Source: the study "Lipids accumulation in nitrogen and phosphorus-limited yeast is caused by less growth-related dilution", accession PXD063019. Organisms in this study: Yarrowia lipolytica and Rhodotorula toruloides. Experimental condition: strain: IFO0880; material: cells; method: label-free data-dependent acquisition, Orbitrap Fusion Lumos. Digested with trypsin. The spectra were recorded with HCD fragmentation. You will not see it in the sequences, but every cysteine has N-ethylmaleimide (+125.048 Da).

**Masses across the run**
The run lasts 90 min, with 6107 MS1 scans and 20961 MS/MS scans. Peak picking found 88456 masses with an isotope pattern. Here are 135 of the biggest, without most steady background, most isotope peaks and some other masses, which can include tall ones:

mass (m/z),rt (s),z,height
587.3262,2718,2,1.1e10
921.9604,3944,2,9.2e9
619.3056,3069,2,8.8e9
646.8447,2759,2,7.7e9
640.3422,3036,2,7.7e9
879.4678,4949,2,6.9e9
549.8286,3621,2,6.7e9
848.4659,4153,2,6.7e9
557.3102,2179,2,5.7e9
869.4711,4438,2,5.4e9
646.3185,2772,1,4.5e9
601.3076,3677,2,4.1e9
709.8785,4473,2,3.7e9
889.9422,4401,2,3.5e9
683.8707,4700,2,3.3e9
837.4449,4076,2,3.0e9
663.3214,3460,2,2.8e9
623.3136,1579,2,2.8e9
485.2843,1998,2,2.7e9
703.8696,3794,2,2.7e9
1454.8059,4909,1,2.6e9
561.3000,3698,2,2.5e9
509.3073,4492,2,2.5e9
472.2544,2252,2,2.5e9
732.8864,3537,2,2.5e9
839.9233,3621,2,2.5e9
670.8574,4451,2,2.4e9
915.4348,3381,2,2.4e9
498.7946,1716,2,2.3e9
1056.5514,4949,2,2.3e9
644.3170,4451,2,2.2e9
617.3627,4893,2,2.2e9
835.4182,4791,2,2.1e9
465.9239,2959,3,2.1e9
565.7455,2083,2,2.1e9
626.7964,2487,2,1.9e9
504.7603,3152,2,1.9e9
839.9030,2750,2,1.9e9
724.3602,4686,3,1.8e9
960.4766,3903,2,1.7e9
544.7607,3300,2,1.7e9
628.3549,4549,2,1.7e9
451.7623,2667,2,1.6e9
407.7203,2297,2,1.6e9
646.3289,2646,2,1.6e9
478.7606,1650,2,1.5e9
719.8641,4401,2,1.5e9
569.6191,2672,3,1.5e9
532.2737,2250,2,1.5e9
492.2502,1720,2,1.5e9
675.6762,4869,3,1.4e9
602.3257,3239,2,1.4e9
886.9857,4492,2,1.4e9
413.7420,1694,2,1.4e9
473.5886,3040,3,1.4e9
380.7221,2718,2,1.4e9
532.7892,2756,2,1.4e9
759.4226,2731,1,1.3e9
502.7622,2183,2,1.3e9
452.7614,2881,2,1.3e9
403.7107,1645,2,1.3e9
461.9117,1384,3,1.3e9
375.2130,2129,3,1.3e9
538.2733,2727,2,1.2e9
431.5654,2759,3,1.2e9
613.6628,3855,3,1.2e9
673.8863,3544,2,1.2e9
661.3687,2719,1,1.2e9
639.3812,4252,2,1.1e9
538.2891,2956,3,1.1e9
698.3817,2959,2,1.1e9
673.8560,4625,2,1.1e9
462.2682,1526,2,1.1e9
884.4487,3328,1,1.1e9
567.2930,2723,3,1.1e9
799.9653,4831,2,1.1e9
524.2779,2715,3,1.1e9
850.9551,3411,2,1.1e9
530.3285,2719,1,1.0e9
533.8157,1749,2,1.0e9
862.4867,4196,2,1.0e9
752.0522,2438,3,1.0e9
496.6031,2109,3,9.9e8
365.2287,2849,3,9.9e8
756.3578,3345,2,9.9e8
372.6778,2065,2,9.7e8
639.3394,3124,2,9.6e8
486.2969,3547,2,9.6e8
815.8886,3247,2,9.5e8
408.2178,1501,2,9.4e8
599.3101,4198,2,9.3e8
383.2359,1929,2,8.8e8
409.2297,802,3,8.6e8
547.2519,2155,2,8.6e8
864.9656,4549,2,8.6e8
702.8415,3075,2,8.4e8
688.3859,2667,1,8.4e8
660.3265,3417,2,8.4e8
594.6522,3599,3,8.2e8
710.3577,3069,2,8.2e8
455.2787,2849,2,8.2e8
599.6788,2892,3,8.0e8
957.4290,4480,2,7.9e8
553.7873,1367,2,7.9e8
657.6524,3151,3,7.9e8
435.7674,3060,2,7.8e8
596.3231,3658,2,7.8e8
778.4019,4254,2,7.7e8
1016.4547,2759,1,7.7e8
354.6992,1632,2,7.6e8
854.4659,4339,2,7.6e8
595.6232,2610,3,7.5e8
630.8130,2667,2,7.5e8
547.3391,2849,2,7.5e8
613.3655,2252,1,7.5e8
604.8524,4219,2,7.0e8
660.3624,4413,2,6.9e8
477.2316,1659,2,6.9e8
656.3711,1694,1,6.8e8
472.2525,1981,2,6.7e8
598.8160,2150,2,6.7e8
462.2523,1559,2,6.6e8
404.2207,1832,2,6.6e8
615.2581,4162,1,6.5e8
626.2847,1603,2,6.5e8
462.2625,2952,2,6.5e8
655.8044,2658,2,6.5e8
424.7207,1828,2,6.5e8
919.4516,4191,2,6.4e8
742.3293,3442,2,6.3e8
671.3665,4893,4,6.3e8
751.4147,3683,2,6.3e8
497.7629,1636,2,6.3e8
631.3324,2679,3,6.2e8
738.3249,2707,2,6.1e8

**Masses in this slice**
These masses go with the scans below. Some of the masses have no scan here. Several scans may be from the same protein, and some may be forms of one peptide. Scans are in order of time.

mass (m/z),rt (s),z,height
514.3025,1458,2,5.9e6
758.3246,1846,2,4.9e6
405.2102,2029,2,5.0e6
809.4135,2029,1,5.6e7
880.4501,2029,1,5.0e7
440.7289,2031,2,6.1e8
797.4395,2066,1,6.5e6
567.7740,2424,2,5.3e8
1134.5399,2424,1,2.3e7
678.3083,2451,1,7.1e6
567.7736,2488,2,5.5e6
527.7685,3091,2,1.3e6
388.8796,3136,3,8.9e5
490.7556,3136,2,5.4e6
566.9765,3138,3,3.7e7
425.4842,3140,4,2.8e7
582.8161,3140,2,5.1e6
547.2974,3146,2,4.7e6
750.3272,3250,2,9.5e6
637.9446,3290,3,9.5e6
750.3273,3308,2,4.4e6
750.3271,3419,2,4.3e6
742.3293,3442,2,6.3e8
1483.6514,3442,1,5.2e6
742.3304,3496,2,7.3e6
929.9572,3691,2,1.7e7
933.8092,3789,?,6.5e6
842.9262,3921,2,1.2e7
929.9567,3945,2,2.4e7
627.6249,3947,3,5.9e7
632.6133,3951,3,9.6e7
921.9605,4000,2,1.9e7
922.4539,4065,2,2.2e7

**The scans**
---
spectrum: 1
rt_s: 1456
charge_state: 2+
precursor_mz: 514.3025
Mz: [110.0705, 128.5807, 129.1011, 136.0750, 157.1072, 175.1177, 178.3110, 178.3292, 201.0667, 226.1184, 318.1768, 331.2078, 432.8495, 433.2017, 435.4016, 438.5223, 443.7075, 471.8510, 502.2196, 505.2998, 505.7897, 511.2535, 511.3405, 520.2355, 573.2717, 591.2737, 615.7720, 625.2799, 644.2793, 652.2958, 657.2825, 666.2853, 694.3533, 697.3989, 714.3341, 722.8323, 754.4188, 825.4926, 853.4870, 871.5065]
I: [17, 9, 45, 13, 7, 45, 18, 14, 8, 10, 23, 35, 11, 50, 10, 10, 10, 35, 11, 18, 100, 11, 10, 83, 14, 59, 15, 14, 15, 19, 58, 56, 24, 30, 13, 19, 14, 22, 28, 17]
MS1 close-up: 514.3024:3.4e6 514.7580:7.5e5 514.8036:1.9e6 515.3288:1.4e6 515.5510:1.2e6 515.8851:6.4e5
Fragment assignments:
175.1177  y1
331.2078  y3
871.5065  y8
511.3405  b4
697.3989  b6
754.4188  b7
853.4870  b8
157.1072  y1-H2O
825.4926  a8
505.2998  precursor-H2O²⁺
505.7897  precursor-NH3²⁺
Match: RLLQGEGVR
ID confidence: 0.75
Alternatives: something else (0.25)

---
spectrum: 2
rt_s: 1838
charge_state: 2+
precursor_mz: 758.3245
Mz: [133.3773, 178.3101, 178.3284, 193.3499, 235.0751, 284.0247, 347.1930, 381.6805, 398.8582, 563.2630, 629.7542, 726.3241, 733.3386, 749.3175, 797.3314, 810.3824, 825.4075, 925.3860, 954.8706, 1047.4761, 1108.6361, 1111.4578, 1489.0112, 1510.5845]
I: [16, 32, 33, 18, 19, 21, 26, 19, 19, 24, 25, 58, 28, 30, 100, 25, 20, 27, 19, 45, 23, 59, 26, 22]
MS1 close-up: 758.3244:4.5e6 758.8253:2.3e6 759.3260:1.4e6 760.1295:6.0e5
Fragment assignments:
347.1930  y3
563.2630  y5
797.3314  y7
925.3860  y8
1111.4578  y9
629.7542  y10²⁺
726.3241  precursor-CH4SO²⁺
749.3175  precursor-H2O²⁺
Match: IGSM(+15.99)WQSM(+15.99)TDAEK
ID confidence: 0.99

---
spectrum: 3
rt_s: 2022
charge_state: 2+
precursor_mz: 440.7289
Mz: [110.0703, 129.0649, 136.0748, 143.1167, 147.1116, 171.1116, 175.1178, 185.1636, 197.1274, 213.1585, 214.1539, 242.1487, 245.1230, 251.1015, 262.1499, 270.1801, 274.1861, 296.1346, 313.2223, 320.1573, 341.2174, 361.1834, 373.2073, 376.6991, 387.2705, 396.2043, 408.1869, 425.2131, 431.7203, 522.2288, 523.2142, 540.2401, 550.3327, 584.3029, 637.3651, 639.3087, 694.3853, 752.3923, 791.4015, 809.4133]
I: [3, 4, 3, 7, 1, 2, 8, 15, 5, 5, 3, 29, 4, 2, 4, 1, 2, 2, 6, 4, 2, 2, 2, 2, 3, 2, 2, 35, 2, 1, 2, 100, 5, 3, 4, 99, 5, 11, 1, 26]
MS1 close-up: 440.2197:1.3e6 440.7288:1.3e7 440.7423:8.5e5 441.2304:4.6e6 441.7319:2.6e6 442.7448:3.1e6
Fragment assignments:
175.1178  y1
262.1499  y2
425.2131  y3
540.2401  y4
639.3087  y5
320.1573  y5²⁺
752.3923  y6
376.6991  y6²⁺
809.4133  y7
129.0649  b2
242.1487  b3
341.2174  b4
245.1230  y2-NH3
408.1869  y3-NH3
522.2288  y4-H2O
523.2142  y4-NH3
791.4015  y7-H2O
396.2043  y7-H2O²⁺
214.1539  a3
313.2223  a4
431.7203  precursor-H2O²⁺
143.1167  internal GL-CO
171.1116  internal GL
185.1636  internal LV-CO
213.1585  internal LV
251.1015  internal YS
270.1801  internal GLV
136.0748  Y immonium
Match: AGLVDYSR
ID confidence: 0.99

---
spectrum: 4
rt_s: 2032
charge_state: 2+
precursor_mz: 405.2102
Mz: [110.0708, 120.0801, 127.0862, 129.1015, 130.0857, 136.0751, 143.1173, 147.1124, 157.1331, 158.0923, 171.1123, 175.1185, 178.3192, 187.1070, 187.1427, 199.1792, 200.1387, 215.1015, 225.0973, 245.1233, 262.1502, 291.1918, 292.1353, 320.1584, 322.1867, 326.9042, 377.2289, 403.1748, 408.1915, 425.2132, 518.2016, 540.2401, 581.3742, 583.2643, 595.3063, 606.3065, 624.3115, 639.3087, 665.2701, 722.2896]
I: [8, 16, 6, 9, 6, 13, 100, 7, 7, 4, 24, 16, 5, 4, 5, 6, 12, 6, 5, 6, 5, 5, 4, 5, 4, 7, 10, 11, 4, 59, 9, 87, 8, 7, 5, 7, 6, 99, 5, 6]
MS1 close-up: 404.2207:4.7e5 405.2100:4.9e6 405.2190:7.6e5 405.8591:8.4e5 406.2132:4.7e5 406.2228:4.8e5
Against scan 3, this peptide measures about 71.04 Da lighter. Recurring here: that scan's y1, y2, y3, y4, y5 and y5²⁺. Moved by the same mass: that scan's b3 to 171.1123 (b2 here).
Fragment assignments:
175.1185  y1
262.1502  y2
425.2132  y3
540.2401  y4
639.3087  y5
320.1584  y5²⁺
171.1123  b2
158.0923  y1-NH3
245.1233  y2-NH3
408.1915  y3-NH3
143.1173  a2
187.1070  internal VD-CO
215.1015  internal VD
136.0751  Y immonium
Match: GLVDYSR
ID confidence: 0.99

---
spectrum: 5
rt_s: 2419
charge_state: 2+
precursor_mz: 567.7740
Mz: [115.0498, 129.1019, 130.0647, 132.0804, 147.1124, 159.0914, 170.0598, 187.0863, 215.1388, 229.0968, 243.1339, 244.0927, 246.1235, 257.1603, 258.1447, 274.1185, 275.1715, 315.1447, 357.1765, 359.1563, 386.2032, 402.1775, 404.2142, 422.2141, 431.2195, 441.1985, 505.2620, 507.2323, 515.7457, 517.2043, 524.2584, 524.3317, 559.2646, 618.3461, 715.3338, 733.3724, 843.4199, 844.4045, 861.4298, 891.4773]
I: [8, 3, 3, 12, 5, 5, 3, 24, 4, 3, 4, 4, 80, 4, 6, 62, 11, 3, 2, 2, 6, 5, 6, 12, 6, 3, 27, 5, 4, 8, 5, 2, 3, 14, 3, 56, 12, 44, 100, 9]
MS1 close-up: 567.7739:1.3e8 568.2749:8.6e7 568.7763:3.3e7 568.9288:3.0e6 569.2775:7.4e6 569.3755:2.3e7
Fragment assignments:
147.1124  y1
275.1715  y2
404.2142  y3
505.2620  y4
618.3461  y5
733.3724  y6
861.4298  y7
431.2195  y7²⁺
524.2584  y8²⁺
274.1185  b2
402.1775  b3
517.2043  b4
129.1019  y1-H2O
257.1603  y2-H2O
258.1447  y2-NH3
386.2032  y3-H2O
843.4199  y7-H2O
844.4045  y7-NH3
422.2141  y7-H2O²⁺
515.7457  y8-NH3²⁺
246.1235  a2
559.2646  precursor-NH3²⁺
215.1388  internal IT
244.0927  internal QD
315.1447  internal WQ
357.1765  internal QDI
359.1563  internal TEQ
159.0914  W immonium
Match: SWQDITEQK
ID confidence: 0.99

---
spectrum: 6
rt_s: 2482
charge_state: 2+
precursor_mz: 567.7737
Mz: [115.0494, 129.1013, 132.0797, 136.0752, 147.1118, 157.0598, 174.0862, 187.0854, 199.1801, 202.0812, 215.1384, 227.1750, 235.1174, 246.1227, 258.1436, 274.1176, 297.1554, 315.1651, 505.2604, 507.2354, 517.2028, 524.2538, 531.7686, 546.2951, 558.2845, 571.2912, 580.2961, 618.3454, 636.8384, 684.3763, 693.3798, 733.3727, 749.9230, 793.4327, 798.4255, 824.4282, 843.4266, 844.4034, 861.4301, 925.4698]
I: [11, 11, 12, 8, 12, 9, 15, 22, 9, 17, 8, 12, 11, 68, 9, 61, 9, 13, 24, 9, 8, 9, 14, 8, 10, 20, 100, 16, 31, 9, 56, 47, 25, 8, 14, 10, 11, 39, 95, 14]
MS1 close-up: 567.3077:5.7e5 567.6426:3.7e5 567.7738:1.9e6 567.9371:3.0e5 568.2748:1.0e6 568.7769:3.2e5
Same precursor as scan 5. Shared peaks include that scan's b2, b4, y1, y4, y5, y6, y7 and y8²⁺.
Fragment assignments:
147.1118  y1
505.2604  y4
618.3454  y5
733.3727  y6
861.4301  y7
524.2538  y8²⁺
274.1176  b2
517.2028  b4
129.1013  y1-H2O
258.1436  y2-NH3
843.4266  y7-H2O
844.4034  y7-NH3
246.1227  a2
215.1384  internal IT
Match: SWQDITEQK
ID confidence: 0.99

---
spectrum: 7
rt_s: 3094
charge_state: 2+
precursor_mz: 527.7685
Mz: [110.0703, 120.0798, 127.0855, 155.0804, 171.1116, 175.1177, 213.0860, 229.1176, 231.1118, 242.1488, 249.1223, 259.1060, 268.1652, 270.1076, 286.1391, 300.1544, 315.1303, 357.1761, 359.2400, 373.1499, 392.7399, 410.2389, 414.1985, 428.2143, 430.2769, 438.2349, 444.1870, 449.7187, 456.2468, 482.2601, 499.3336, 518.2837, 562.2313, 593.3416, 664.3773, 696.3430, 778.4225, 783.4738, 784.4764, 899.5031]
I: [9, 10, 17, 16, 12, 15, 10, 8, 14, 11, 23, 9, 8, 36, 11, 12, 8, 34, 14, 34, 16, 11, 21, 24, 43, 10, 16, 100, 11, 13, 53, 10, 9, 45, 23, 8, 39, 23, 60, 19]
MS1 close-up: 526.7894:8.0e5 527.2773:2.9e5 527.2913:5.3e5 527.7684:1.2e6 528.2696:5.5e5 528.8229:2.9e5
Fragment assignments:
175.1177  y1
359.2400  y3
430.2769  y4
593.3416  y5
664.3773  y6
778.4225  y7
259.1060  b2-H2O
373.1499  b3-H2O
444.1870  b4-H2O
249.1223  a2
120.0798  F immonium
Match: EFNAYAALR
ID confidence: 0.99

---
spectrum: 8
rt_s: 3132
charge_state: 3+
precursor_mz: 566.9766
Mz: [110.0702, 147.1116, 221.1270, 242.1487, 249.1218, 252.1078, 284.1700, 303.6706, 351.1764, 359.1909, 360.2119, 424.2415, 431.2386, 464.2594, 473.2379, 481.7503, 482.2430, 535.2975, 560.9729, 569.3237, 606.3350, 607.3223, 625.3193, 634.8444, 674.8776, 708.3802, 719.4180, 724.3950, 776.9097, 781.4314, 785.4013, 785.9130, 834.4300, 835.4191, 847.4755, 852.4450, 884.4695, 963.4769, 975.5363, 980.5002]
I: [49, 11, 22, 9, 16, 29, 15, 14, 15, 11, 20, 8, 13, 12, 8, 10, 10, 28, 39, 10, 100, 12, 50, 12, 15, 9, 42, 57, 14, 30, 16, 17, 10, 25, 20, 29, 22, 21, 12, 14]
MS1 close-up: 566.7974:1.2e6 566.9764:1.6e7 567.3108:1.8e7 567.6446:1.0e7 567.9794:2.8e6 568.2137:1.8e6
Fragment assignments:
147.1116  y1
284.1700  y2
431.2386  y3
625.3193  y5
724.3950  y6
852.4450  y7
980.5002  y8
674.8776  y12²⁺
781.4314  y14²⁺
252.1078  b2
351.1764  b3
464.2594  b4
535.2975  b5
606.3350  b6
303.6706  b6²⁺
719.4180  b7
360.2119  b7²⁺
847.4755  b8
424.2415  b8²⁺
975.5363  b9
634.8444  b12²⁺
708.3802  b13²⁺
776.9097  b14²⁺
835.4191  y7-NH3
963.4769  y8-NH3
482.2430  y8-NH3²⁺
560.9729  precursor-H2O³⁺
242.1487  internal LQ
110.0702  H immonium
Match: HNVIAALQQVGHFHK
ID confidence: 0.99

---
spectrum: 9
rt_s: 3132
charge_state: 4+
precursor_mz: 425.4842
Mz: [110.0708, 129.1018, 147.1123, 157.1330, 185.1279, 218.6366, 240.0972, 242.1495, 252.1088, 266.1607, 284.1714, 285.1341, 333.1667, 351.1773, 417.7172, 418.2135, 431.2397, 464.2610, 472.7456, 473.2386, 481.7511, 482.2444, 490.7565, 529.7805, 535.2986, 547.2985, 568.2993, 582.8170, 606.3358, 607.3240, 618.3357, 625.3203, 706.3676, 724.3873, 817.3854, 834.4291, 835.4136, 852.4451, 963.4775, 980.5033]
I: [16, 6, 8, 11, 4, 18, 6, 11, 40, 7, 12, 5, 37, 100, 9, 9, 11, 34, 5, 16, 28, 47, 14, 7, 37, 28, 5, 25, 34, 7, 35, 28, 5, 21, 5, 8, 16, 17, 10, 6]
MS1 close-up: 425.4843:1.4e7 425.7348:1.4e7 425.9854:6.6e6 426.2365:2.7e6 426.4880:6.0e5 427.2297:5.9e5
Same neutral mass as scan 8, at another charge and at about the same time. Shared peaks include scan 8's b6, y1, y2, y3, y5, y6, y7 and y8.
Fragment assignments:
147.1123  y1
284.1714  y2
431.2397  y3
568.2993  y4
625.3203  y5
724.3873  y6
852.4451  y7
980.5033  y8
490.7565  y8²⁺
547.2985  y9²⁺
582.8170  y10²⁺
618.3357  y11²⁺
252.1088  b2
351.1773  b3
464.2610  b4
535.2986  b5
606.3358  b6
129.1018  y1-H2O
266.1607  y2-H2O
835.4136  y7-NH3
418.2135  y7-NH3²⁺
963.4775  y8-NH3
482.2444  y8-NH3²⁺
333.1667  b3-H2O
157.1330  internal IA-CO
185.1279  internal IA
242.1495  internal LQ
285.1341  internal HF
110.0708  H immonium
Match: HNVIAALQQVGHFHK
ID confidence: 0.99

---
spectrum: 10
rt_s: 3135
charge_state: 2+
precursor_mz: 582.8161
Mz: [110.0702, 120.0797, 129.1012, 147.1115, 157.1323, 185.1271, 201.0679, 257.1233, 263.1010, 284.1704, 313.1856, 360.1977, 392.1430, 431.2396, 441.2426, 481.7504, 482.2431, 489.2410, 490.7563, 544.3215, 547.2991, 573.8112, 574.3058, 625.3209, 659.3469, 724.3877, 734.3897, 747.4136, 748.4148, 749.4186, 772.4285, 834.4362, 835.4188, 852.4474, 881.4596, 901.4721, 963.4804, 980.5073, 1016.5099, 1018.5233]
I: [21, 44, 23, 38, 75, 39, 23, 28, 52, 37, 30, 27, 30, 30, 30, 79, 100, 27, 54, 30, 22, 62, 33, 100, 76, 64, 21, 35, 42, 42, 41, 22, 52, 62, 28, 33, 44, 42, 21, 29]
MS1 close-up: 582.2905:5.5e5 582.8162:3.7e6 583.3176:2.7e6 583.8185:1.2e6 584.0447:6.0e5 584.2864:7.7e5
Relative to scan 9, this peptide measures about 534.29 Da lighter. The two peak together, so the shorter may have broken off the longer in the ion source. Shared peaks include that scan's y2, y3, y5, y6, y7, y8, y8²⁺ and y9²⁺.
Fragment assignments:
147.1115  y1
284.1704  y2
431.2396  y3
625.3209  y5
724.3877  y6
852.4474  y7
980.5073  y8
490.7563  y8²⁺
547.2991  y9²⁺
185.1271  b2
313.1856  b3
441.2426  b4
734.3897  b7
881.4596  b8
1018.5233  b9
129.1012  y1-H2O
835.4188  y7-NH3
963.4804  y8-NH3
482.2431  y8-NH3²⁺
157.1323  a2
573.8112  precursor-H2O²⁺
574.3058  precursor-NH3²⁺
257.1233  internal QQ
110.0702  H immonium
120.0797  F immonium
Match: ALQQVGHFHK
ID confidence: 0.99

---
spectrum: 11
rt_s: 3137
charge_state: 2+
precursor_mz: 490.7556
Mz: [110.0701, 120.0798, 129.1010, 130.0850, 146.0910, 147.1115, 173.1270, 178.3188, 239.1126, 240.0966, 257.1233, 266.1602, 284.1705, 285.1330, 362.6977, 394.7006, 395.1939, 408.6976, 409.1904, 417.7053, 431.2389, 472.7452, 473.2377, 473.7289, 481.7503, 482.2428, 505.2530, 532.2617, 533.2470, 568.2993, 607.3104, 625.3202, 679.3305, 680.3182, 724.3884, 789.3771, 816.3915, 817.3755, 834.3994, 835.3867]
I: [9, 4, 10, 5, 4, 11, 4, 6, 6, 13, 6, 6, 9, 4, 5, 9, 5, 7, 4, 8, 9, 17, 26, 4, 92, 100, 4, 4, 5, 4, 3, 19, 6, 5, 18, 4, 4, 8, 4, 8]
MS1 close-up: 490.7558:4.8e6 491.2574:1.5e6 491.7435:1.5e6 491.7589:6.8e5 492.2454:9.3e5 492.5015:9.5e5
Relative to scan 10, the neutral mass is about 184.12 Da lighter. The peaks in common include that scan's y1, y2, y3, y5 and y6. Moved by the same mass: scan 10's b4 to 257.1233 (b2 here), b9 to 834.3994 (b7 here).
Fragment assignments:
147.1115  y1
284.1705  y2
431.2389  y3
568.2993  y4
625.3202  y5
724.3884  y6
362.6977  y6²⁺
257.1233  b2
834.3994  b7
417.7053  b7²⁺
129.1010  y1-H2O
130.0850  y1-NH3
266.1602  y2-H2O
239.1126  b2-H2O
240.0966  b2-NH3
532.2617  b5-H2O
533.2470  b5-NH3
679.3305  b6-H2O
680.3182  b6-NH3
816.3915  b7-H2O
817.3755  b7-NH3
408.6976  b7-H2O²⁺
409.1904  b7-NH3²⁺
481.7503  precursor-H2O²⁺
482.2428  precursor-NH3²⁺
285.1330  internal HF
110.0701  H immonium
120.0798  F immonium
Match: QQVGHFHK
ID confidence: 0.99

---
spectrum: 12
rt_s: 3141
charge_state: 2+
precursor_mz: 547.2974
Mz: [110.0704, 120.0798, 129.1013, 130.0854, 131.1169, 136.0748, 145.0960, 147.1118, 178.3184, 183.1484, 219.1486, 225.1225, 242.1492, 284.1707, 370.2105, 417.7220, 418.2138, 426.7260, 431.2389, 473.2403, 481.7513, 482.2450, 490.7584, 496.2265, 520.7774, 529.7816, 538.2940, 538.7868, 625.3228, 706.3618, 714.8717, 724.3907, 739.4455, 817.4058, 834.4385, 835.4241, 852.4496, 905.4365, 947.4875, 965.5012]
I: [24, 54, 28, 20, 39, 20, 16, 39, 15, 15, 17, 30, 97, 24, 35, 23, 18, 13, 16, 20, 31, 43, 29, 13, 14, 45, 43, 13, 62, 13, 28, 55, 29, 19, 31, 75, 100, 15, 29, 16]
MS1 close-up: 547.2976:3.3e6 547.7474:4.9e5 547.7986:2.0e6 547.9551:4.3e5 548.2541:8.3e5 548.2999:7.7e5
Relative to scan 10, the neutral mass is about 71.04 Da lighter. The peaks in common include scan 10's y1, y2, y3, y5, y6, y7 and y8²⁺. Shifted by that mass: that scan's b3 to 242.1492 (b2 here), b4 to 370.2105 (b3 here), b9 to 947.4875 (b8 here).
Fragment assignments:
147.1118  y1
284.1707  y2
431.2389  y3
625.3228  y5
724.3907  y6
852.4496  y7
426.7260  y7²⁺
490.7584  y8²⁺
242.1492  b2
370.2105  b3
947.4875  b8
129.1013  y1-H2O
130.0854  y1-NH3
835.4241  y7-NH3
418.2138  y7-NH3²⁺
482.2450  y8-NH3²⁺
225.1225  b2-NH3
538.2940  precursor-H2O²⁺
538.7868  precursor-NH3²⁺
110.0704  H immonium
120.0798  F immonium
Match: LQQVGHFHK
ID confidence: 0.99

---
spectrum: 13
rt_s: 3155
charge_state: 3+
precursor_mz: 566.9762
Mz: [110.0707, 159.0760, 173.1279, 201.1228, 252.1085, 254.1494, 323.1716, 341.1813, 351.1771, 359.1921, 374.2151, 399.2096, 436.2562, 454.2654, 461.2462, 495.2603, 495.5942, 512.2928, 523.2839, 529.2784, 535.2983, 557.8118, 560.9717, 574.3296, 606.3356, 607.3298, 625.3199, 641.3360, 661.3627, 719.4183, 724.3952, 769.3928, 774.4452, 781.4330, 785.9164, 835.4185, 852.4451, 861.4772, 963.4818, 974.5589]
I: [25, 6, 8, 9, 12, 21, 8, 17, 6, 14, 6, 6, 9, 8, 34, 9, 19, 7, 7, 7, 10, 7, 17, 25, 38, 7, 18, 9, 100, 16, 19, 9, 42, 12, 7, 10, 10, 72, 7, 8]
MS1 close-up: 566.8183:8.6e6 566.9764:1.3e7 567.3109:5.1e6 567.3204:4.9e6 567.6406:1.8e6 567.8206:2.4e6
The same neutral mass as scan 9, in a different charge state and at about the same time. The peaks in common include that scan's b2, b3, b5, b6, y5, y6 and y7.
Fragment assignments:
625.3199  y5
724.3952  y6
852.4451  y7
781.4330  y14²⁺
252.1085  b2
351.1771  b3
535.2983  b5
606.3356  b6
719.4183  b7
835.4185  y7-NH3
963.4818  y8-NH3
560.9717  precursor-H2O³⁺
110.0707  H immonium
Match: HNVIAALQQVGHFHK
ID confidence: 0.99

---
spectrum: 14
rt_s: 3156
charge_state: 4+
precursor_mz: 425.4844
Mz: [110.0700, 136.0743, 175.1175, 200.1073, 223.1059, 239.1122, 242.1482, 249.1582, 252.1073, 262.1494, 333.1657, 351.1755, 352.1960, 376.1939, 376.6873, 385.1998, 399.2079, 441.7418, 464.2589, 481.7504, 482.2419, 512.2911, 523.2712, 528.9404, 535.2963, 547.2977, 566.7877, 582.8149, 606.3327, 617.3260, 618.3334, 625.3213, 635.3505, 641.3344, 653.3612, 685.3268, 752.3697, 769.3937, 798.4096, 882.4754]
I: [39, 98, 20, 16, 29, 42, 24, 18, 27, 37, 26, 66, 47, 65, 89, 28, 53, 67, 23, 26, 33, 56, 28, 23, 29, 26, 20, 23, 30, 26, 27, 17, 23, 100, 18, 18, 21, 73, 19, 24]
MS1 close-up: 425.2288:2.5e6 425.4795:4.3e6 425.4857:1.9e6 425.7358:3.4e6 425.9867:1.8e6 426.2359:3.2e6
The same neutral mass as scan 8, at another charge and at about the same time. The peaks in common include scan 8's b2, b3, b4, b5, b6 and y5.
Fragment assignments:
625.3213  y5
547.2977  y9²⁺
582.8149  y10²⁺
618.3334  y11²⁺
252.1073  b2
351.1755  b3
464.2589  b4
535.2963  b5
606.3327  b6
482.2419  y8-NH3²⁺
333.1657  b3-H2O
110.0700  H immonium
Match: HNVIAALQQVGHFHK
ID confidence: 0.90

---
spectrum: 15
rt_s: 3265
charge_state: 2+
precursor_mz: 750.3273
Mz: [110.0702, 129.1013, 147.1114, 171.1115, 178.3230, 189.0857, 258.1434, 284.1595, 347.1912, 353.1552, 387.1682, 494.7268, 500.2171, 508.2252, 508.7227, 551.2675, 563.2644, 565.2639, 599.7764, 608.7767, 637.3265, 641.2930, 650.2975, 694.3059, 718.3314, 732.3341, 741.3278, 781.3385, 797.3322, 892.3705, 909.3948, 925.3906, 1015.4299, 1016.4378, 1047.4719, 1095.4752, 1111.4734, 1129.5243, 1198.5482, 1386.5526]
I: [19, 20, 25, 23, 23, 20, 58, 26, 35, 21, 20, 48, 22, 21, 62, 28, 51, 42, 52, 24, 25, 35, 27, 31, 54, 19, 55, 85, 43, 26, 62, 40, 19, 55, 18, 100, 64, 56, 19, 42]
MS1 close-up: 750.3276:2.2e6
Compared with scan 2, this peptide measures about 15.99 Da lighter. The peaks in common include scan 2's y3 and y5. Moved by the same mass: that scan's y7 to 781.3385, y8 to 909.3948, y9 to 1095.4752.
Fragment assignments:
147.1114  y1
347.1912  y3
563.2644  y5
694.3059  y6
781.3385  y7
909.3948  y8
1095.4752  y9
1386.5526  y12
171.1115  b2
258.1434  b3
129.1013  y1-H2O
892.3705  y8-NH3
387.1682  b4-H2O
718.3314  precursor-CH4SO²⁺
741.3278  precursor-H2O²⁺
Match: IGSM(+15.99)WQSMTDAEK
ID confidence: 0.99

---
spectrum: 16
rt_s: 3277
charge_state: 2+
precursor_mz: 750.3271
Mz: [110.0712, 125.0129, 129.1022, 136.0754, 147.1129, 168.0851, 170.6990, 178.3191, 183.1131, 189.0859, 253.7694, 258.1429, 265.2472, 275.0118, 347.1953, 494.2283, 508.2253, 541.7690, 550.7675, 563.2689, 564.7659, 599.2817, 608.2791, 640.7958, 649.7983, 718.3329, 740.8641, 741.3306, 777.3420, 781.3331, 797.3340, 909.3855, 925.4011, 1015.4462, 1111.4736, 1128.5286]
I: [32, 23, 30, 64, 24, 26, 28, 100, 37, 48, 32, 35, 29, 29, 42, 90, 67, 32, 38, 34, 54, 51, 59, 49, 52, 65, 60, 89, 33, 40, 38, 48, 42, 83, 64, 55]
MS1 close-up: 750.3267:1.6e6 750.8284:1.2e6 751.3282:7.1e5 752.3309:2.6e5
Same precursor as scan 15 and at about the same time. A modification may sit on another residue here, which would move the fragments between the two sites. The peaks in common include scan 15's b3, y1, y3 and y5.
Fragment assignments:
147.1129  y1
347.1953  y3
563.2689  y5
797.3340  y7
925.4011  y8
1111.4736  y9
258.1429  b3
129.1022  y1-H2O
718.3329  precursor-CH4SO²⁺
741.3306  precursor-H2O²⁺
Match: IGSMWQSM(+15.99)TDAEK
ID confidence: 0.99

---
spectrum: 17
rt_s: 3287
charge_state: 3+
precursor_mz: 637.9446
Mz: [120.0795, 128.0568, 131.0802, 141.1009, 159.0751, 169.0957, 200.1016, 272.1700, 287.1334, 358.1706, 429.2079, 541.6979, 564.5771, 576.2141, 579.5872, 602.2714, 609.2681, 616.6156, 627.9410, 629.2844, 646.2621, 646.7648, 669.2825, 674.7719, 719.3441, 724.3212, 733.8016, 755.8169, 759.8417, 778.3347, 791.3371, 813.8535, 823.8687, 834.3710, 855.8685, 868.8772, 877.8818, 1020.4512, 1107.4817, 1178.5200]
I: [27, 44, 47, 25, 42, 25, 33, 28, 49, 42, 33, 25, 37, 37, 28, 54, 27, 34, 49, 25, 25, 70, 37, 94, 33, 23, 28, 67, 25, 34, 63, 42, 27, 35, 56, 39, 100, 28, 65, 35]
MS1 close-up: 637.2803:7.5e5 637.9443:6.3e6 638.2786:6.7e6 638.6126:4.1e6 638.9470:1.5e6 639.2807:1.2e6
Fragment assignments:
272.1700  y2
159.0751  b2
287.1334  b3
358.1706  b4
429.2079  b5
733.8016  y13-NH3²⁺
131.0802  a2
120.0795  F immonium
Match: SAQAAFPIPAGM(+15.99)TAEQPR plus an iron(III) ion in place of three protons (+52.911 Da), site not determined
ID confidence: 0.40
Alternatives: something else (0.60)

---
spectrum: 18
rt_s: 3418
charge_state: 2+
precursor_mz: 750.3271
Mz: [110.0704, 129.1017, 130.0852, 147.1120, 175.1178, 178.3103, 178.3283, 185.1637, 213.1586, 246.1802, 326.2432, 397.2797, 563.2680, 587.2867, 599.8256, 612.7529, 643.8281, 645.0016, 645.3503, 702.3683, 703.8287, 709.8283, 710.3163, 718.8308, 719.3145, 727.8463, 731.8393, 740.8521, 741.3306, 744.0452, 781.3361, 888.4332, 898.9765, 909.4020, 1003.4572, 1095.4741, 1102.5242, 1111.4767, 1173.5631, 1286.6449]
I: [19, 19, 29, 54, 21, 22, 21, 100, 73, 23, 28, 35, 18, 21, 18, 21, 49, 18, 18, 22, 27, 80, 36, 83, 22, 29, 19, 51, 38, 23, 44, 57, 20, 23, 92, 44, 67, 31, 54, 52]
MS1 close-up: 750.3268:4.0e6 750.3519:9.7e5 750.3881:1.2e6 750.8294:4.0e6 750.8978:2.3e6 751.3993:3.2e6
Same precursor as scan 15, but 3 min later. The peaks in common include that scan's y1, y5, y7, y8 and y9.
Fragment assignments:
147.1120  y1
563.2680  y5
781.3361  y7
909.4020  y8
1095.4741  y9
719.3145  b6
129.1017  y1-H2O
130.0852  y1-NH3
612.7529  y10-H2O²⁺
Match: IGSM(+15.99)WQSMTDAEK
ID confidence: 0.90

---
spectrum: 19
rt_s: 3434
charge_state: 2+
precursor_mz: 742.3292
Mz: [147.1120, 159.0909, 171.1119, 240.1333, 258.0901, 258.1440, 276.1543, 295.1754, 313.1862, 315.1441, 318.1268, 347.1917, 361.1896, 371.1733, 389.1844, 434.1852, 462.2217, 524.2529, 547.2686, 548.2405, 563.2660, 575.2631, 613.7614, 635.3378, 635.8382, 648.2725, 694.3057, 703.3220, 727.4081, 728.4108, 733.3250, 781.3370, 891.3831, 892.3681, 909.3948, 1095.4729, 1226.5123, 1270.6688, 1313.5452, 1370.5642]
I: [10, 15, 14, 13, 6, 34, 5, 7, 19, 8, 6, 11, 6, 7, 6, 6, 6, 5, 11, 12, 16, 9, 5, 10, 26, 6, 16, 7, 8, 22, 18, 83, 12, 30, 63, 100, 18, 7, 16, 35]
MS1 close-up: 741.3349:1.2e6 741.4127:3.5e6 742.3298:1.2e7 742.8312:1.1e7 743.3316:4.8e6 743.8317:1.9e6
Compared with scan 16, the neutral mass is about 16.00 Da lighter. The peaks in common include scan 16's b3, y1, y3 and y5. Shifted by that mass: that scan's y7 to 781.3370, y8 to 909.3948, y9 to 1095.4729.
Fragment assignments:
147.1120  y1
276.1543  y2
347.1917  y3
462.2217  y4
563.2660  y5
694.3057  y6
781.3370  y7
909.3948  y8
1095.4729  y9
548.2405  y9²⁺
1226.5123  y10
613.7614  y10²⁺
1313.5452  y11
1370.5642  y12
171.1119  b2
258.1440  b3
389.1844  b4
575.2631  b5
703.3220  b6
891.3831  y8-H2O
892.3681  y8-NH3
648.2725  y11-H2O²⁺
240.1333  b3-H2O
371.1733  b4-H2O
361.1896  a4
547.2686  a5
733.3250  precursor-H2O²⁺
315.1441  internal WQ
318.1268  internal MW
159.0909  W immonium
Match: IGSMWQSMTDAEK
ID confidence: 0.99

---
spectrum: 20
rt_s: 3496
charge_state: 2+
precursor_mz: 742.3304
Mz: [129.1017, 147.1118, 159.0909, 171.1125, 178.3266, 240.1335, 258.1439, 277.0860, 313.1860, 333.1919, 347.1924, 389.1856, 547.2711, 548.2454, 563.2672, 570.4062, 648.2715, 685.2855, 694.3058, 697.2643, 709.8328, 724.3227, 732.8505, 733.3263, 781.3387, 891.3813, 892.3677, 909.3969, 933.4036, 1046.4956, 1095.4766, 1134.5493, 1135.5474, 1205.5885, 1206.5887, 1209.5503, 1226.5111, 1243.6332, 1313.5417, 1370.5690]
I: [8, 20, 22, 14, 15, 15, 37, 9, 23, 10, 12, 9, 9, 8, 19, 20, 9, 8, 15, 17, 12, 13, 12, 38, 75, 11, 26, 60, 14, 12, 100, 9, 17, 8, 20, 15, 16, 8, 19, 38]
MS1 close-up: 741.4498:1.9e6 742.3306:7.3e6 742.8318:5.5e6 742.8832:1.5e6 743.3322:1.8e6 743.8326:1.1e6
Same precursor as scan 19. The peaks in common include that scan's y6, y7, y8, y9, y9²⁺, y10, y11 and y12.
Fragment assignments:
147.1118  y1
347.1924  y3
563.2672  y5
694.3058  y6
781.3387  y7
909.3969  y8
1095.4766  y9
548.2454  y9²⁺
1226.5111  y10
1313.5417  y11
1370.5690  y12
171.1125  b2
258.1439  b3
389.1856  b4
129.1017  y1-H2O
891.3813  y8-H2O
892.3677  y8-NH3
648.2715  y11-H2O²⁺
240.1335  b3-H2O
733.3263  precursor-H2O²⁺
159.0909  W immonium
Match: IGSMWQSMTDAEK
ID confidence: 0.99

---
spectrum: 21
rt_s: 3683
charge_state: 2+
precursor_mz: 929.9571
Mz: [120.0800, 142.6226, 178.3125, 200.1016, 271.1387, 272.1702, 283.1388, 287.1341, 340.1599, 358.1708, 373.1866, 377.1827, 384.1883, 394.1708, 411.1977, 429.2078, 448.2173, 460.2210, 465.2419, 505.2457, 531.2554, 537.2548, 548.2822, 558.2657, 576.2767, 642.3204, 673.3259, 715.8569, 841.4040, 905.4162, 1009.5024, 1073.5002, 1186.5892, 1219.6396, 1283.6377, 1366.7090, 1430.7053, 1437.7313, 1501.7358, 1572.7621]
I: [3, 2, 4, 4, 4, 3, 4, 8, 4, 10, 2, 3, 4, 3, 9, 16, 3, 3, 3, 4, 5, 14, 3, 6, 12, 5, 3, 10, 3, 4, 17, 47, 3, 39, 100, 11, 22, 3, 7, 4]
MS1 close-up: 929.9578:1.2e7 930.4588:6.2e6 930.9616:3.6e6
Fragment assignments:
272.1702  y2
905.4162  y8
1073.5002  y10
537.2548  y10²⁺
1186.5892  y11
1283.6377  y12
642.3204  y12²⁺
1430.7053  y13
715.8569  y13²⁺
1501.7358  y14
287.1341  b3
358.1708  b4
429.2078  b5
576.2767  b6
673.3259  b7
1009.5024  y10-CH4SO
1219.6396  y12-CH4SO
1366.7090  y13-CH4SO
340.1599  b4-H2O
411.1977  b5-H2O
558.2657  b6-H2O
548.2822  a6
200.1016  internal AQ
271.1387  internal AQA
120.0800  F immonium
Match: SAQAAFPIPAGM(+15.99)TAEQPR
ID confidence: 0.90

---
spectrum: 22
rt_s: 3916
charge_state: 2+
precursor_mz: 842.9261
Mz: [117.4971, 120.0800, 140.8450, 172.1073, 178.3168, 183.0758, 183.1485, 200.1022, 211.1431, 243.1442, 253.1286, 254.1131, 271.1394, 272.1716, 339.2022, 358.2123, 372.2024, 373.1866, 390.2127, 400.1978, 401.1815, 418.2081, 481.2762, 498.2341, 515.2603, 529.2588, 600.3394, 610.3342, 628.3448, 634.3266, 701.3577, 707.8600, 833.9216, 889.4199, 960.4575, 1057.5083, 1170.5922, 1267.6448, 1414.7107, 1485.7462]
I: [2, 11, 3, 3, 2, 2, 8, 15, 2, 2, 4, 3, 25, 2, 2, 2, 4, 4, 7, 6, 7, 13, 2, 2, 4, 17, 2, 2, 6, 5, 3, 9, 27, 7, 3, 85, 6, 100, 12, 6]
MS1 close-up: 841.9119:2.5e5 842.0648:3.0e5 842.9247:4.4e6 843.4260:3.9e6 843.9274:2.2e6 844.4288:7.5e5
Fragment assignments:
272.1716  y2
701.3577  y6
889.4199  y8
960.4575  y9
1057.5083  y10
529.2588  y10²⁺
1170.5922  y11
1267.6448  y12
634.3266  y12²⁺
1414.7107  y13
707.8600  y13²⁺
1485.7462  y14
200.1022  b2
271.1394  b3
418.2081  b4
515.2603  b5
628.3448  b6
183.0758  b2-NH3
253.1286  b3-H2O
254.1131  b3-NH3
400.1978  b4-H2O
401.1815  b4-NH3
498.2341  b5-NH3
610.3342  b6-H2O
172.1073  a2
243.1442  a3
390.2127  a4
833.9216  precursor-H2O²⁺
183.1485  internal PI-CO
211.1431  internal PI
339.2022  internal IPAG
358.2123  internal FPI
120.0800  F immonium
Match: QAAFPIPAGMTAEQPR
ID confidence: 0.99

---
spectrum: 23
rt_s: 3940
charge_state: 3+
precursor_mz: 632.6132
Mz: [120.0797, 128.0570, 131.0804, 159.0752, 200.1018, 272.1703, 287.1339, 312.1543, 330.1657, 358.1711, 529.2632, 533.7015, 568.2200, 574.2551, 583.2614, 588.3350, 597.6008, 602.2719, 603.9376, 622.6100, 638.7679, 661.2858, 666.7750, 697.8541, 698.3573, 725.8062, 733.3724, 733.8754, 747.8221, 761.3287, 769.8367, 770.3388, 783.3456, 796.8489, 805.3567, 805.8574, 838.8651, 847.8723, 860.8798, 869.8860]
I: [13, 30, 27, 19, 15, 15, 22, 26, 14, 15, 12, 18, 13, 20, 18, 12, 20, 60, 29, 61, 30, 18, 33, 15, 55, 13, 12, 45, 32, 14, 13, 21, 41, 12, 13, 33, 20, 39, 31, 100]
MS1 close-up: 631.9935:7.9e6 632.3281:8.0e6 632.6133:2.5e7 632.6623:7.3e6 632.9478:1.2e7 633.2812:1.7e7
Fragment assignments: nothing assigned
Match: not identified

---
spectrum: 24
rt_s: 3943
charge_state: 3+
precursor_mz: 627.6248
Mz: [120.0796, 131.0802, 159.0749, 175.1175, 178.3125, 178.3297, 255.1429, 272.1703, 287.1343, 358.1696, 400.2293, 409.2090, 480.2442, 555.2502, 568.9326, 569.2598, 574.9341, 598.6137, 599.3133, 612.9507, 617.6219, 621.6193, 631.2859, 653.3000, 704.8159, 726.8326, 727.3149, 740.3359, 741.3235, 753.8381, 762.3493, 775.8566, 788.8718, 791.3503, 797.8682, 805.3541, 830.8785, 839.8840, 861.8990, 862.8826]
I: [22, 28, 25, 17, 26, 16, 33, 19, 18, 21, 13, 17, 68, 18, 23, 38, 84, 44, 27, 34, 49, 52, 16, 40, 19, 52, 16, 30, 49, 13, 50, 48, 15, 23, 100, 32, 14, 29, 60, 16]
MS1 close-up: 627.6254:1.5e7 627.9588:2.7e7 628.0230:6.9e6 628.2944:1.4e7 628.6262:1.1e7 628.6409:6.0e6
Fragment assignments:
175.1175  y1
272.1703  y2
400.2293  y3
653.3000  y12²⁺
726.8326  y13²⁺
762.3493  y14²⁺
797.8682  y15²⁺
861.8990  y16²⁺
574.9341  y16³⁺
598.6137  y17³⁺
159.0749  b2
287.1343  b3
358.1696  b4
255.1429  y2-NH3
753.8381  y14-NH3²⁺
788.8718  y15-H2O²⁺
131.0802  a2
621.6193  precursor-H2O³⁺
120.0796  F immonium
Match: SAQAAFPIPAGMTAEQPR with a calcium ion in place of two protons (+37.947 Da); the site is not settled
ID confidence: 0.40
Alternatives: something else (0.60)

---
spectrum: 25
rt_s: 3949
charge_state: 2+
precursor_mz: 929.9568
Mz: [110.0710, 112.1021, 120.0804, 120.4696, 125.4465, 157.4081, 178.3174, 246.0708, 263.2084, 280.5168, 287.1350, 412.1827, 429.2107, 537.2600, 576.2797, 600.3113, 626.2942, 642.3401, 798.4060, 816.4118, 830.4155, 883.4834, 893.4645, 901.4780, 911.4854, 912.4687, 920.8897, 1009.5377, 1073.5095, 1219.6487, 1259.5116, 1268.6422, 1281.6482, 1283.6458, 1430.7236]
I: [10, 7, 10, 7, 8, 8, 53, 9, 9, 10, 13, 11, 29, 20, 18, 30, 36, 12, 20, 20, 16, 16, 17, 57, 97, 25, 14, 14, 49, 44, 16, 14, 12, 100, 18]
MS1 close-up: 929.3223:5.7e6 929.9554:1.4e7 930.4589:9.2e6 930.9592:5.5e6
The same precursor as scan 21, but 4 min later. Recurring here: scan 21's b3, b5, b6, y10, y10²⁺, y12 and y13.
Fragment assignments:
600.3113  y5
1073.5095  y10
537.2600  y10²⁺
1283.6458  y12
1430.7236  y13
287.1350  b3
429.2107  b5
576.2797  b6
1219.6487  y12-CH4SO
412.1827  b5-NH3
120.0804  F immonium
Match: SAQAAFPIPAGM(+15.99)TAEQPR
ID confidence: 0.90

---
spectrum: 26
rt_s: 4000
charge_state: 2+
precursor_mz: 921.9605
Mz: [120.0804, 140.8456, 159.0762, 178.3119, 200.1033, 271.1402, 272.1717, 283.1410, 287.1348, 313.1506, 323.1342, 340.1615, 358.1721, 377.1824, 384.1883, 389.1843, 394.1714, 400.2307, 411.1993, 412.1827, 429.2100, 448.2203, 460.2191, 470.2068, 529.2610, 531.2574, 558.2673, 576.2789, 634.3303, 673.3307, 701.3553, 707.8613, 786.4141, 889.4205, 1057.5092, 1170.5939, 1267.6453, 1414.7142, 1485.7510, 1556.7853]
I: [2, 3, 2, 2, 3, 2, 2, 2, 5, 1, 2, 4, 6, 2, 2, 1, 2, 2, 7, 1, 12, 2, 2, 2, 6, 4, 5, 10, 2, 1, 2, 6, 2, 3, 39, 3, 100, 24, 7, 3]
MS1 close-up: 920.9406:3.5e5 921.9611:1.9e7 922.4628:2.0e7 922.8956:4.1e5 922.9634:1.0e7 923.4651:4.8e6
Compared with scan 25, this peptide measures about 15.99 Da lighter. The peaks in common include that scan's b3, b5 and b6. Shifted by that mass, divided by the ion's charge: scan 25's y10 to 1057.5092, y10²⁺ to 529.2610, y12 to 1267.6453, y13 to 1414.7142.
Fragment assignments:
272.1717  y2
400.2307  y3
701.3553  y6
889.4205  y8
1057.5092  y10
529.2610  y10²⁺
1170.5939  y11
1267.6453  y12
634.3303  y12²⁺
1414.7142  y13
707.8613  y13²⁺
1485.7510  y14
1556.7853  y15
159.0762  b2
287.1348  b3
358.1721  b4
429.2100  b5
576.2789  b6
673.3307  b7
786.4141  b8
340.1615  b4-H2O
411.1993  b5-H2O
412.1827  b5-NH3
558.2673  b6-H2O
200.1033  internal AQ
271.1402  internal AQA
120.0804  F immonium
Match: SAQAAFPIPAGMTAEQPR
ID confidence: 0.99

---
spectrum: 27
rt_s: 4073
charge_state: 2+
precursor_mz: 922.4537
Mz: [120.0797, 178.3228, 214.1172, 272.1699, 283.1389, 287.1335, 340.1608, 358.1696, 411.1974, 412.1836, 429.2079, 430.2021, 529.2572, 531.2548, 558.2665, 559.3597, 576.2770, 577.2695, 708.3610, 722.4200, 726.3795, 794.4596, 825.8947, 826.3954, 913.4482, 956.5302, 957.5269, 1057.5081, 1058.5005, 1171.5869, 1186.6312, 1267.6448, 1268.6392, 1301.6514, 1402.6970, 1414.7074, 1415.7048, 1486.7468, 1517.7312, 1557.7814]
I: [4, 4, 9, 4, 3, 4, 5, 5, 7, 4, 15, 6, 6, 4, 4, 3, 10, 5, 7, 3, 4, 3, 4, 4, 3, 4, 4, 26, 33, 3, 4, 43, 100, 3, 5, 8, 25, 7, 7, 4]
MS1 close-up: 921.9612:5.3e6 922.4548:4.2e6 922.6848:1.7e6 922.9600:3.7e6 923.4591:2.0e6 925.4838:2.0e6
Relative to scan 26, the neutral mass is about 0.99 Da heavier. Shared peaks include that scan's b3, b4, b5, b6 and y2. Shifted by that mass, divided by the ion's charge: scan 26's y10 to 1058.5005, y11 to 1171.5869, y12 to 1268.6392, y13 to 1415.7048, y13²⁺ to 708.3610.
Fragment assignments:
272.1699  y2
1058.5005  y10
1171.5869  y11
1268.6392  y12
1415.7048  y13
708.3610  y13²⁺
1486.7468  y14
1557.7814  y15
287.1335  b3
358.1696  b4
429.2079  b5
576.2770  b6
340.1608  b4-H2O
411.1974  b5-H2O
412.1836  b5-NH3
558.2665  b6-H2O
913.4482  precursor-H2O²⁺
120.0797  F immonium
Match: SAQAAFPIPAGMTAEQ(+0.98)PR
ID confidence: 0.75
Alternatives: something else (0.25)

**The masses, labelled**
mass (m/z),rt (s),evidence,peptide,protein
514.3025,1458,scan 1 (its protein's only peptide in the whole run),RLLQGEGVR (uncertain),"Proteophosphoglycan ppg4 (A0A0K3C6G3), if the peptide is right (rests on one peptide)"
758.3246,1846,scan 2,IGSM(+15.99)WQSM(+15.99)TDAEK,BY PROTMAP: gi|472582887|gb|EMS20549.1| Hmg20b-like protein [Rhodosporidium toruloides NP11] gi|647396784|emb|CDR39320.1| RHTO0S04e03884g1_1 [Rhodosporidium toruloides] (A0A0K3CP74)
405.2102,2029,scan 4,GLVDYSR,BY PROTMAP: gi|342319138|gb|EGU11089.1| purine nucleoside permease [Rhodotorula glutinis ATCC 204091] (A0A0K3CA02)
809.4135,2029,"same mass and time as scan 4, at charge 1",GLVDYSR,BY PROTMAP: gi|342319138|gb|EGU11089.1| purine nucleoside permease [Rhodotorula glutinis ATCC 204091] (A0A0K3CA02)
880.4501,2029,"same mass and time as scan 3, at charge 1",AGLVDYSR,BY PROTMAP: gi|342319138|gb|EGU11089.1| purine nucleoside permease [Rhodotorula glutinis ATCC 204091] (A0A0K3CA02)
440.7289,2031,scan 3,AGLVDYSR,BY PROTMAP: gi|342319138|gb|EGU11089.1| purine nucleoside permease [Rhodotorula glutinis ATCC 204091] (A0A0K3CA02)
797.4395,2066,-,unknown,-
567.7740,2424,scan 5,SWQDITEQK,BY PROTMAP: gi|472582887|gb|EMS20549.1| Hmg20b-like protein [Rhodosporidium toruloides NP11] gi|647396784|emb|CDR39320.1| RHTO0S04e03884g1_1 [Rhodosporidium toruloides] (A0A0K3CP74)
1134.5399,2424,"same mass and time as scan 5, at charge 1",SWQDITEQK,BY PROTMAP: gi|472582887|gb|EMS20549.1| Hmg20b-like protein [Rhodosporidium toruloides NP11] gi|647396784|emb|CDR39320.1| RHTO0S04e03884g1_1 [Rhodosporidium toruloides] (A0A0K3CP74)
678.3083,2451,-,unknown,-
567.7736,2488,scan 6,SWQDITEQK,BY PROTMAP: gi|472582887|gb|EMS20549.1| Hmg20b-like protein [Rhodosporidium toruloides NP11] gi|647396784|emb|CDR39320.1| RHTO0S04e03884g1_1 [Rhodosporidium toruloides] (A0A0K3CP74)
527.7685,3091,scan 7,EFNAYAALR,BY PROTMAP: gi|472587440|gb|EMS24939.1| 60S ribosomal protein l13 [Rhodosporidium toruloides NP11] (A0A0K3CAL3)
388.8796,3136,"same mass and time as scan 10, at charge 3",ALQQVGHFHK,BY PROTMAP: gi|472582887|gb|EMS20549.1| Hmg20b-like protein [Rhodosporidium toruloides NP11] gi|647396784|emb|CDR39320.1| RHTO0S04e03884g1_1 [Rhodosporidium toruloides] (A0A0K3CP74)
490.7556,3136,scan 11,QQVGHFHK,BY PROTMAP: gi|472582887|gb|EMS20549.1| Hmg20b-like protein [Rhodosporidium toruloides NP11] gi|647396784|emb|CDR39320.1| RHTO0S04e03884g1_1 [Rhodosporidium toruloides] (A0A0K3CP74)
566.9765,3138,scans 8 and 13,HNVIAALQQVGHFHK,BY PROTMAP: gi|472582887|gb|EMS20549.1| Hmg20b-like protein [Rhodosporidium toruloides NP11] gi|647396784|emb|CDR39320.1| RHTO0S04e03884g1_1 [Rhodosporidium toruloides] (A0A0K3CP74)
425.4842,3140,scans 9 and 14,HNVIAALQQVGHFHK,BY PROTMAP: gi|472582887|gb|EMS20549.1| Hmg20b-like protein [Rhodosporidium toruloides NP11] gi|647396784|emb|CDR39320.1| RHTO0S04e03884g1_1 [Rhodosporidium toruloides] (A0A0K3CP74)
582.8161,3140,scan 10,ALQQVGHFHK,BY PROTMAP: gi|472582887|gb|EMS20549.1| Hmg20b-like protein [Rhodosporidium toruloides NP11] gi|647396784|emb|CDR39320.1| RHTO0S04e03884g1_1 [Rhodosporidium toruloides] (A0A0K3CP74)
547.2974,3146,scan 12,LQQVGHFHK,BY PROTMAP: gi|472582887|gb|EMS20549.1| Hmg20b-like protein [Rhodosporidium toruloides NP11] gi|647396784|emb|CDR39320.1| RHTO0S04e03884g1_1 [Rhodosporidium toruloides] (A0A0K3CP74)
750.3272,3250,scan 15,IGSM(+15.99)WQSMTDAEK,BY PROTMAP: gi|472582887|gb|EMS20549.1| Hmg20b-like protein [Rhodosporidium toruloides NP11] gi|647396784|emb|CDR39320.1| RHTO0S04e03884g1_1 [Rhodosporidium toruloides] (A0A0K3CP74)
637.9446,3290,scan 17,SAQAAFPIPAGM(+15.99)TAEQPR + an iron(III) ion in place of three protons (+52.911 Da) (site open) (only a guess),"BY PROTMAP: gi|472587440|gb|EMS24939.1| 60S ribosomal protein l13 [Rhodosporidium toruloides NP11] (A0A0K3CAL3), if the peptide is right"
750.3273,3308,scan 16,IGSMWQSM(+15.99)TDAEK,BY PROTMAP: gi|472582887|gb|EMS20549.1| Hmg20b-like protein [Rhodosporidium toruloides NP11] gi|647396784|emb|CDR39320.1| RHTO0S04e03884g1_1 [Rhodosporidium toruloides] (A0A0K3CP74)
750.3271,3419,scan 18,IGSM(+15.99)WQSMTDAEK,BY PROTMAP: gi|472582887|gb|EMS20549.1| Hmg20b-like protein [Rhodosporidium toruloides NP11] gi|647396784|emb|CDR39320.1| RHTO0S04e03884g1_1 [Rhodosporidium toruloides] (A0A0K3CP74)
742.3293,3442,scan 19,IGSMWQSMTDAEK,BY PROTMAP: gi|472582887|gb|EMS20549.1| Hmg20b-like protein [Rhodosporidium toruloides NP11] gi|647396784|emb|CDR39320.1| RHTO0S04e03884g1_1 [Rhodosporidium toruloides] (A0A0K3CP74)
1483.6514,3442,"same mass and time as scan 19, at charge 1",IGSMWQSMTDAEK,BY PROTMAP: gi|472582887|gb|EMS20549.1| Hmg20b-like protein [Rhodosporidium toruloides NP11] gi|647396784|emb|CDR39320.1| RHTO0S04e03884g1_1 [Rhodosporidium toruloides] (A0A0K3CP74)
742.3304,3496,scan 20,IGSMWQSMTDAEK,BY PROTMAP: gi|472582887|gb|EMS20549.1| Hmg20b-like protein [Rhodosporidium toruloides NP11] gi|647396784|emb|CDR39320.1| RHTO0S04e03884g1_1 [Rhodosporidium toruloides] (A0A0K3CP74)
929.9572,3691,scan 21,SAQAAFPIPAGM(+15.99)TAEQPR,BY PROTMAP: gi|472587440|gb|EMS24939.1| 60S ribosomal protein l13 [Rhodosporidium toruloides NP11] (A0A0K3CAL3)
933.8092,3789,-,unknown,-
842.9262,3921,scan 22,QAAFPIPAGMTAEQPR,BY PROTMAP: gi|472587440|gb|EMS24939.1| 60S ribosomal protein l13 [Rhodosporidium toruloides NP11] (A0A0K3CAL3)
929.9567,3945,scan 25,SAQAAFPIPAGM(+15.99)TAEQPR,BY PROTMAP: gi|472587440|gb|EMS24939.1| 60S ribosomal protein l13 [Rhodosporidium toruloides NP11] (A0A0K3CAL3)
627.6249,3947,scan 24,"SAQAAFPIPAGMTAEQPR, carrying a calcium ion in place of two protons (+37.947 Da) at an undetermined site (only a guess)","BY PROTMAP: gi|472587440|gb|EMS24939.1| 60S ribosomal protein l13 [Rhodosporidium toruloides NP11] (A0A0K3CAL3), if the peptide is right"
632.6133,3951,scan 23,unknown,-
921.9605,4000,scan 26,SAQAAFPIPAGMTAEQPR,BY PROTMAP: gi|472587440|gb|EMS24939.1| 60S ribosomal protein l13 [Rhodosporidium toruloides NP11] (A0A0K3CAL3)
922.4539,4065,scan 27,SAQAAFPIPAGMTAEQ(+0.98)PR (uncertain),"BY PROTMAP: gi|472587440|gb|EMS24939.1| 60S ribosomal protein l13 [Rhodosporidium toruloides NP11] (A0A0K3CAL3), if the peptide is right"

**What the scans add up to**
- Scans 2, 5, 6, 8, 9, 10, 11, 12, 13, 14, 15, 16, 18, 19 and 20: 6 peptides of BY PROTMAP: gi|472582887|gb|EMS20549.1| Hmg20b-like protein [Rhodosporidium toruloides NP11] gi|647396784|emb|CDR39320.1| RHTO0S04e03884g1_1 [Rhodosporidium toruloides] (FGENESH: predicted gene_9.198, A0A0K3CP74). These scans cover residues 6-20, 131-143 and 145-153 of its 264 residues.
- Scans 3 and 4: 2 peptides of BY PROTMAP: gi|342319138|gb|EGU11089.1| purine nucleoside permease [Rhodotorula glutinis ATCC 204091] (FGENESH: predicted gene_3.10, A0A0K3CA02). These scans cover residues 299-306 of its 407 residues.
- Scans 7, 21, 22, 25 and 26: 3 peptides of BY PROTMAP: gi|472587440|gb|EMS24939.1| 60S ribosomal protein l13 [Rhodosporidium toruloides NP11] (FGENESH: predicted gene_2.717, A0A0K3CAL3). These scans cover residues 156-173 and 181-189 of its 217 residues. Scans 17, 24 and 27 may belong here too.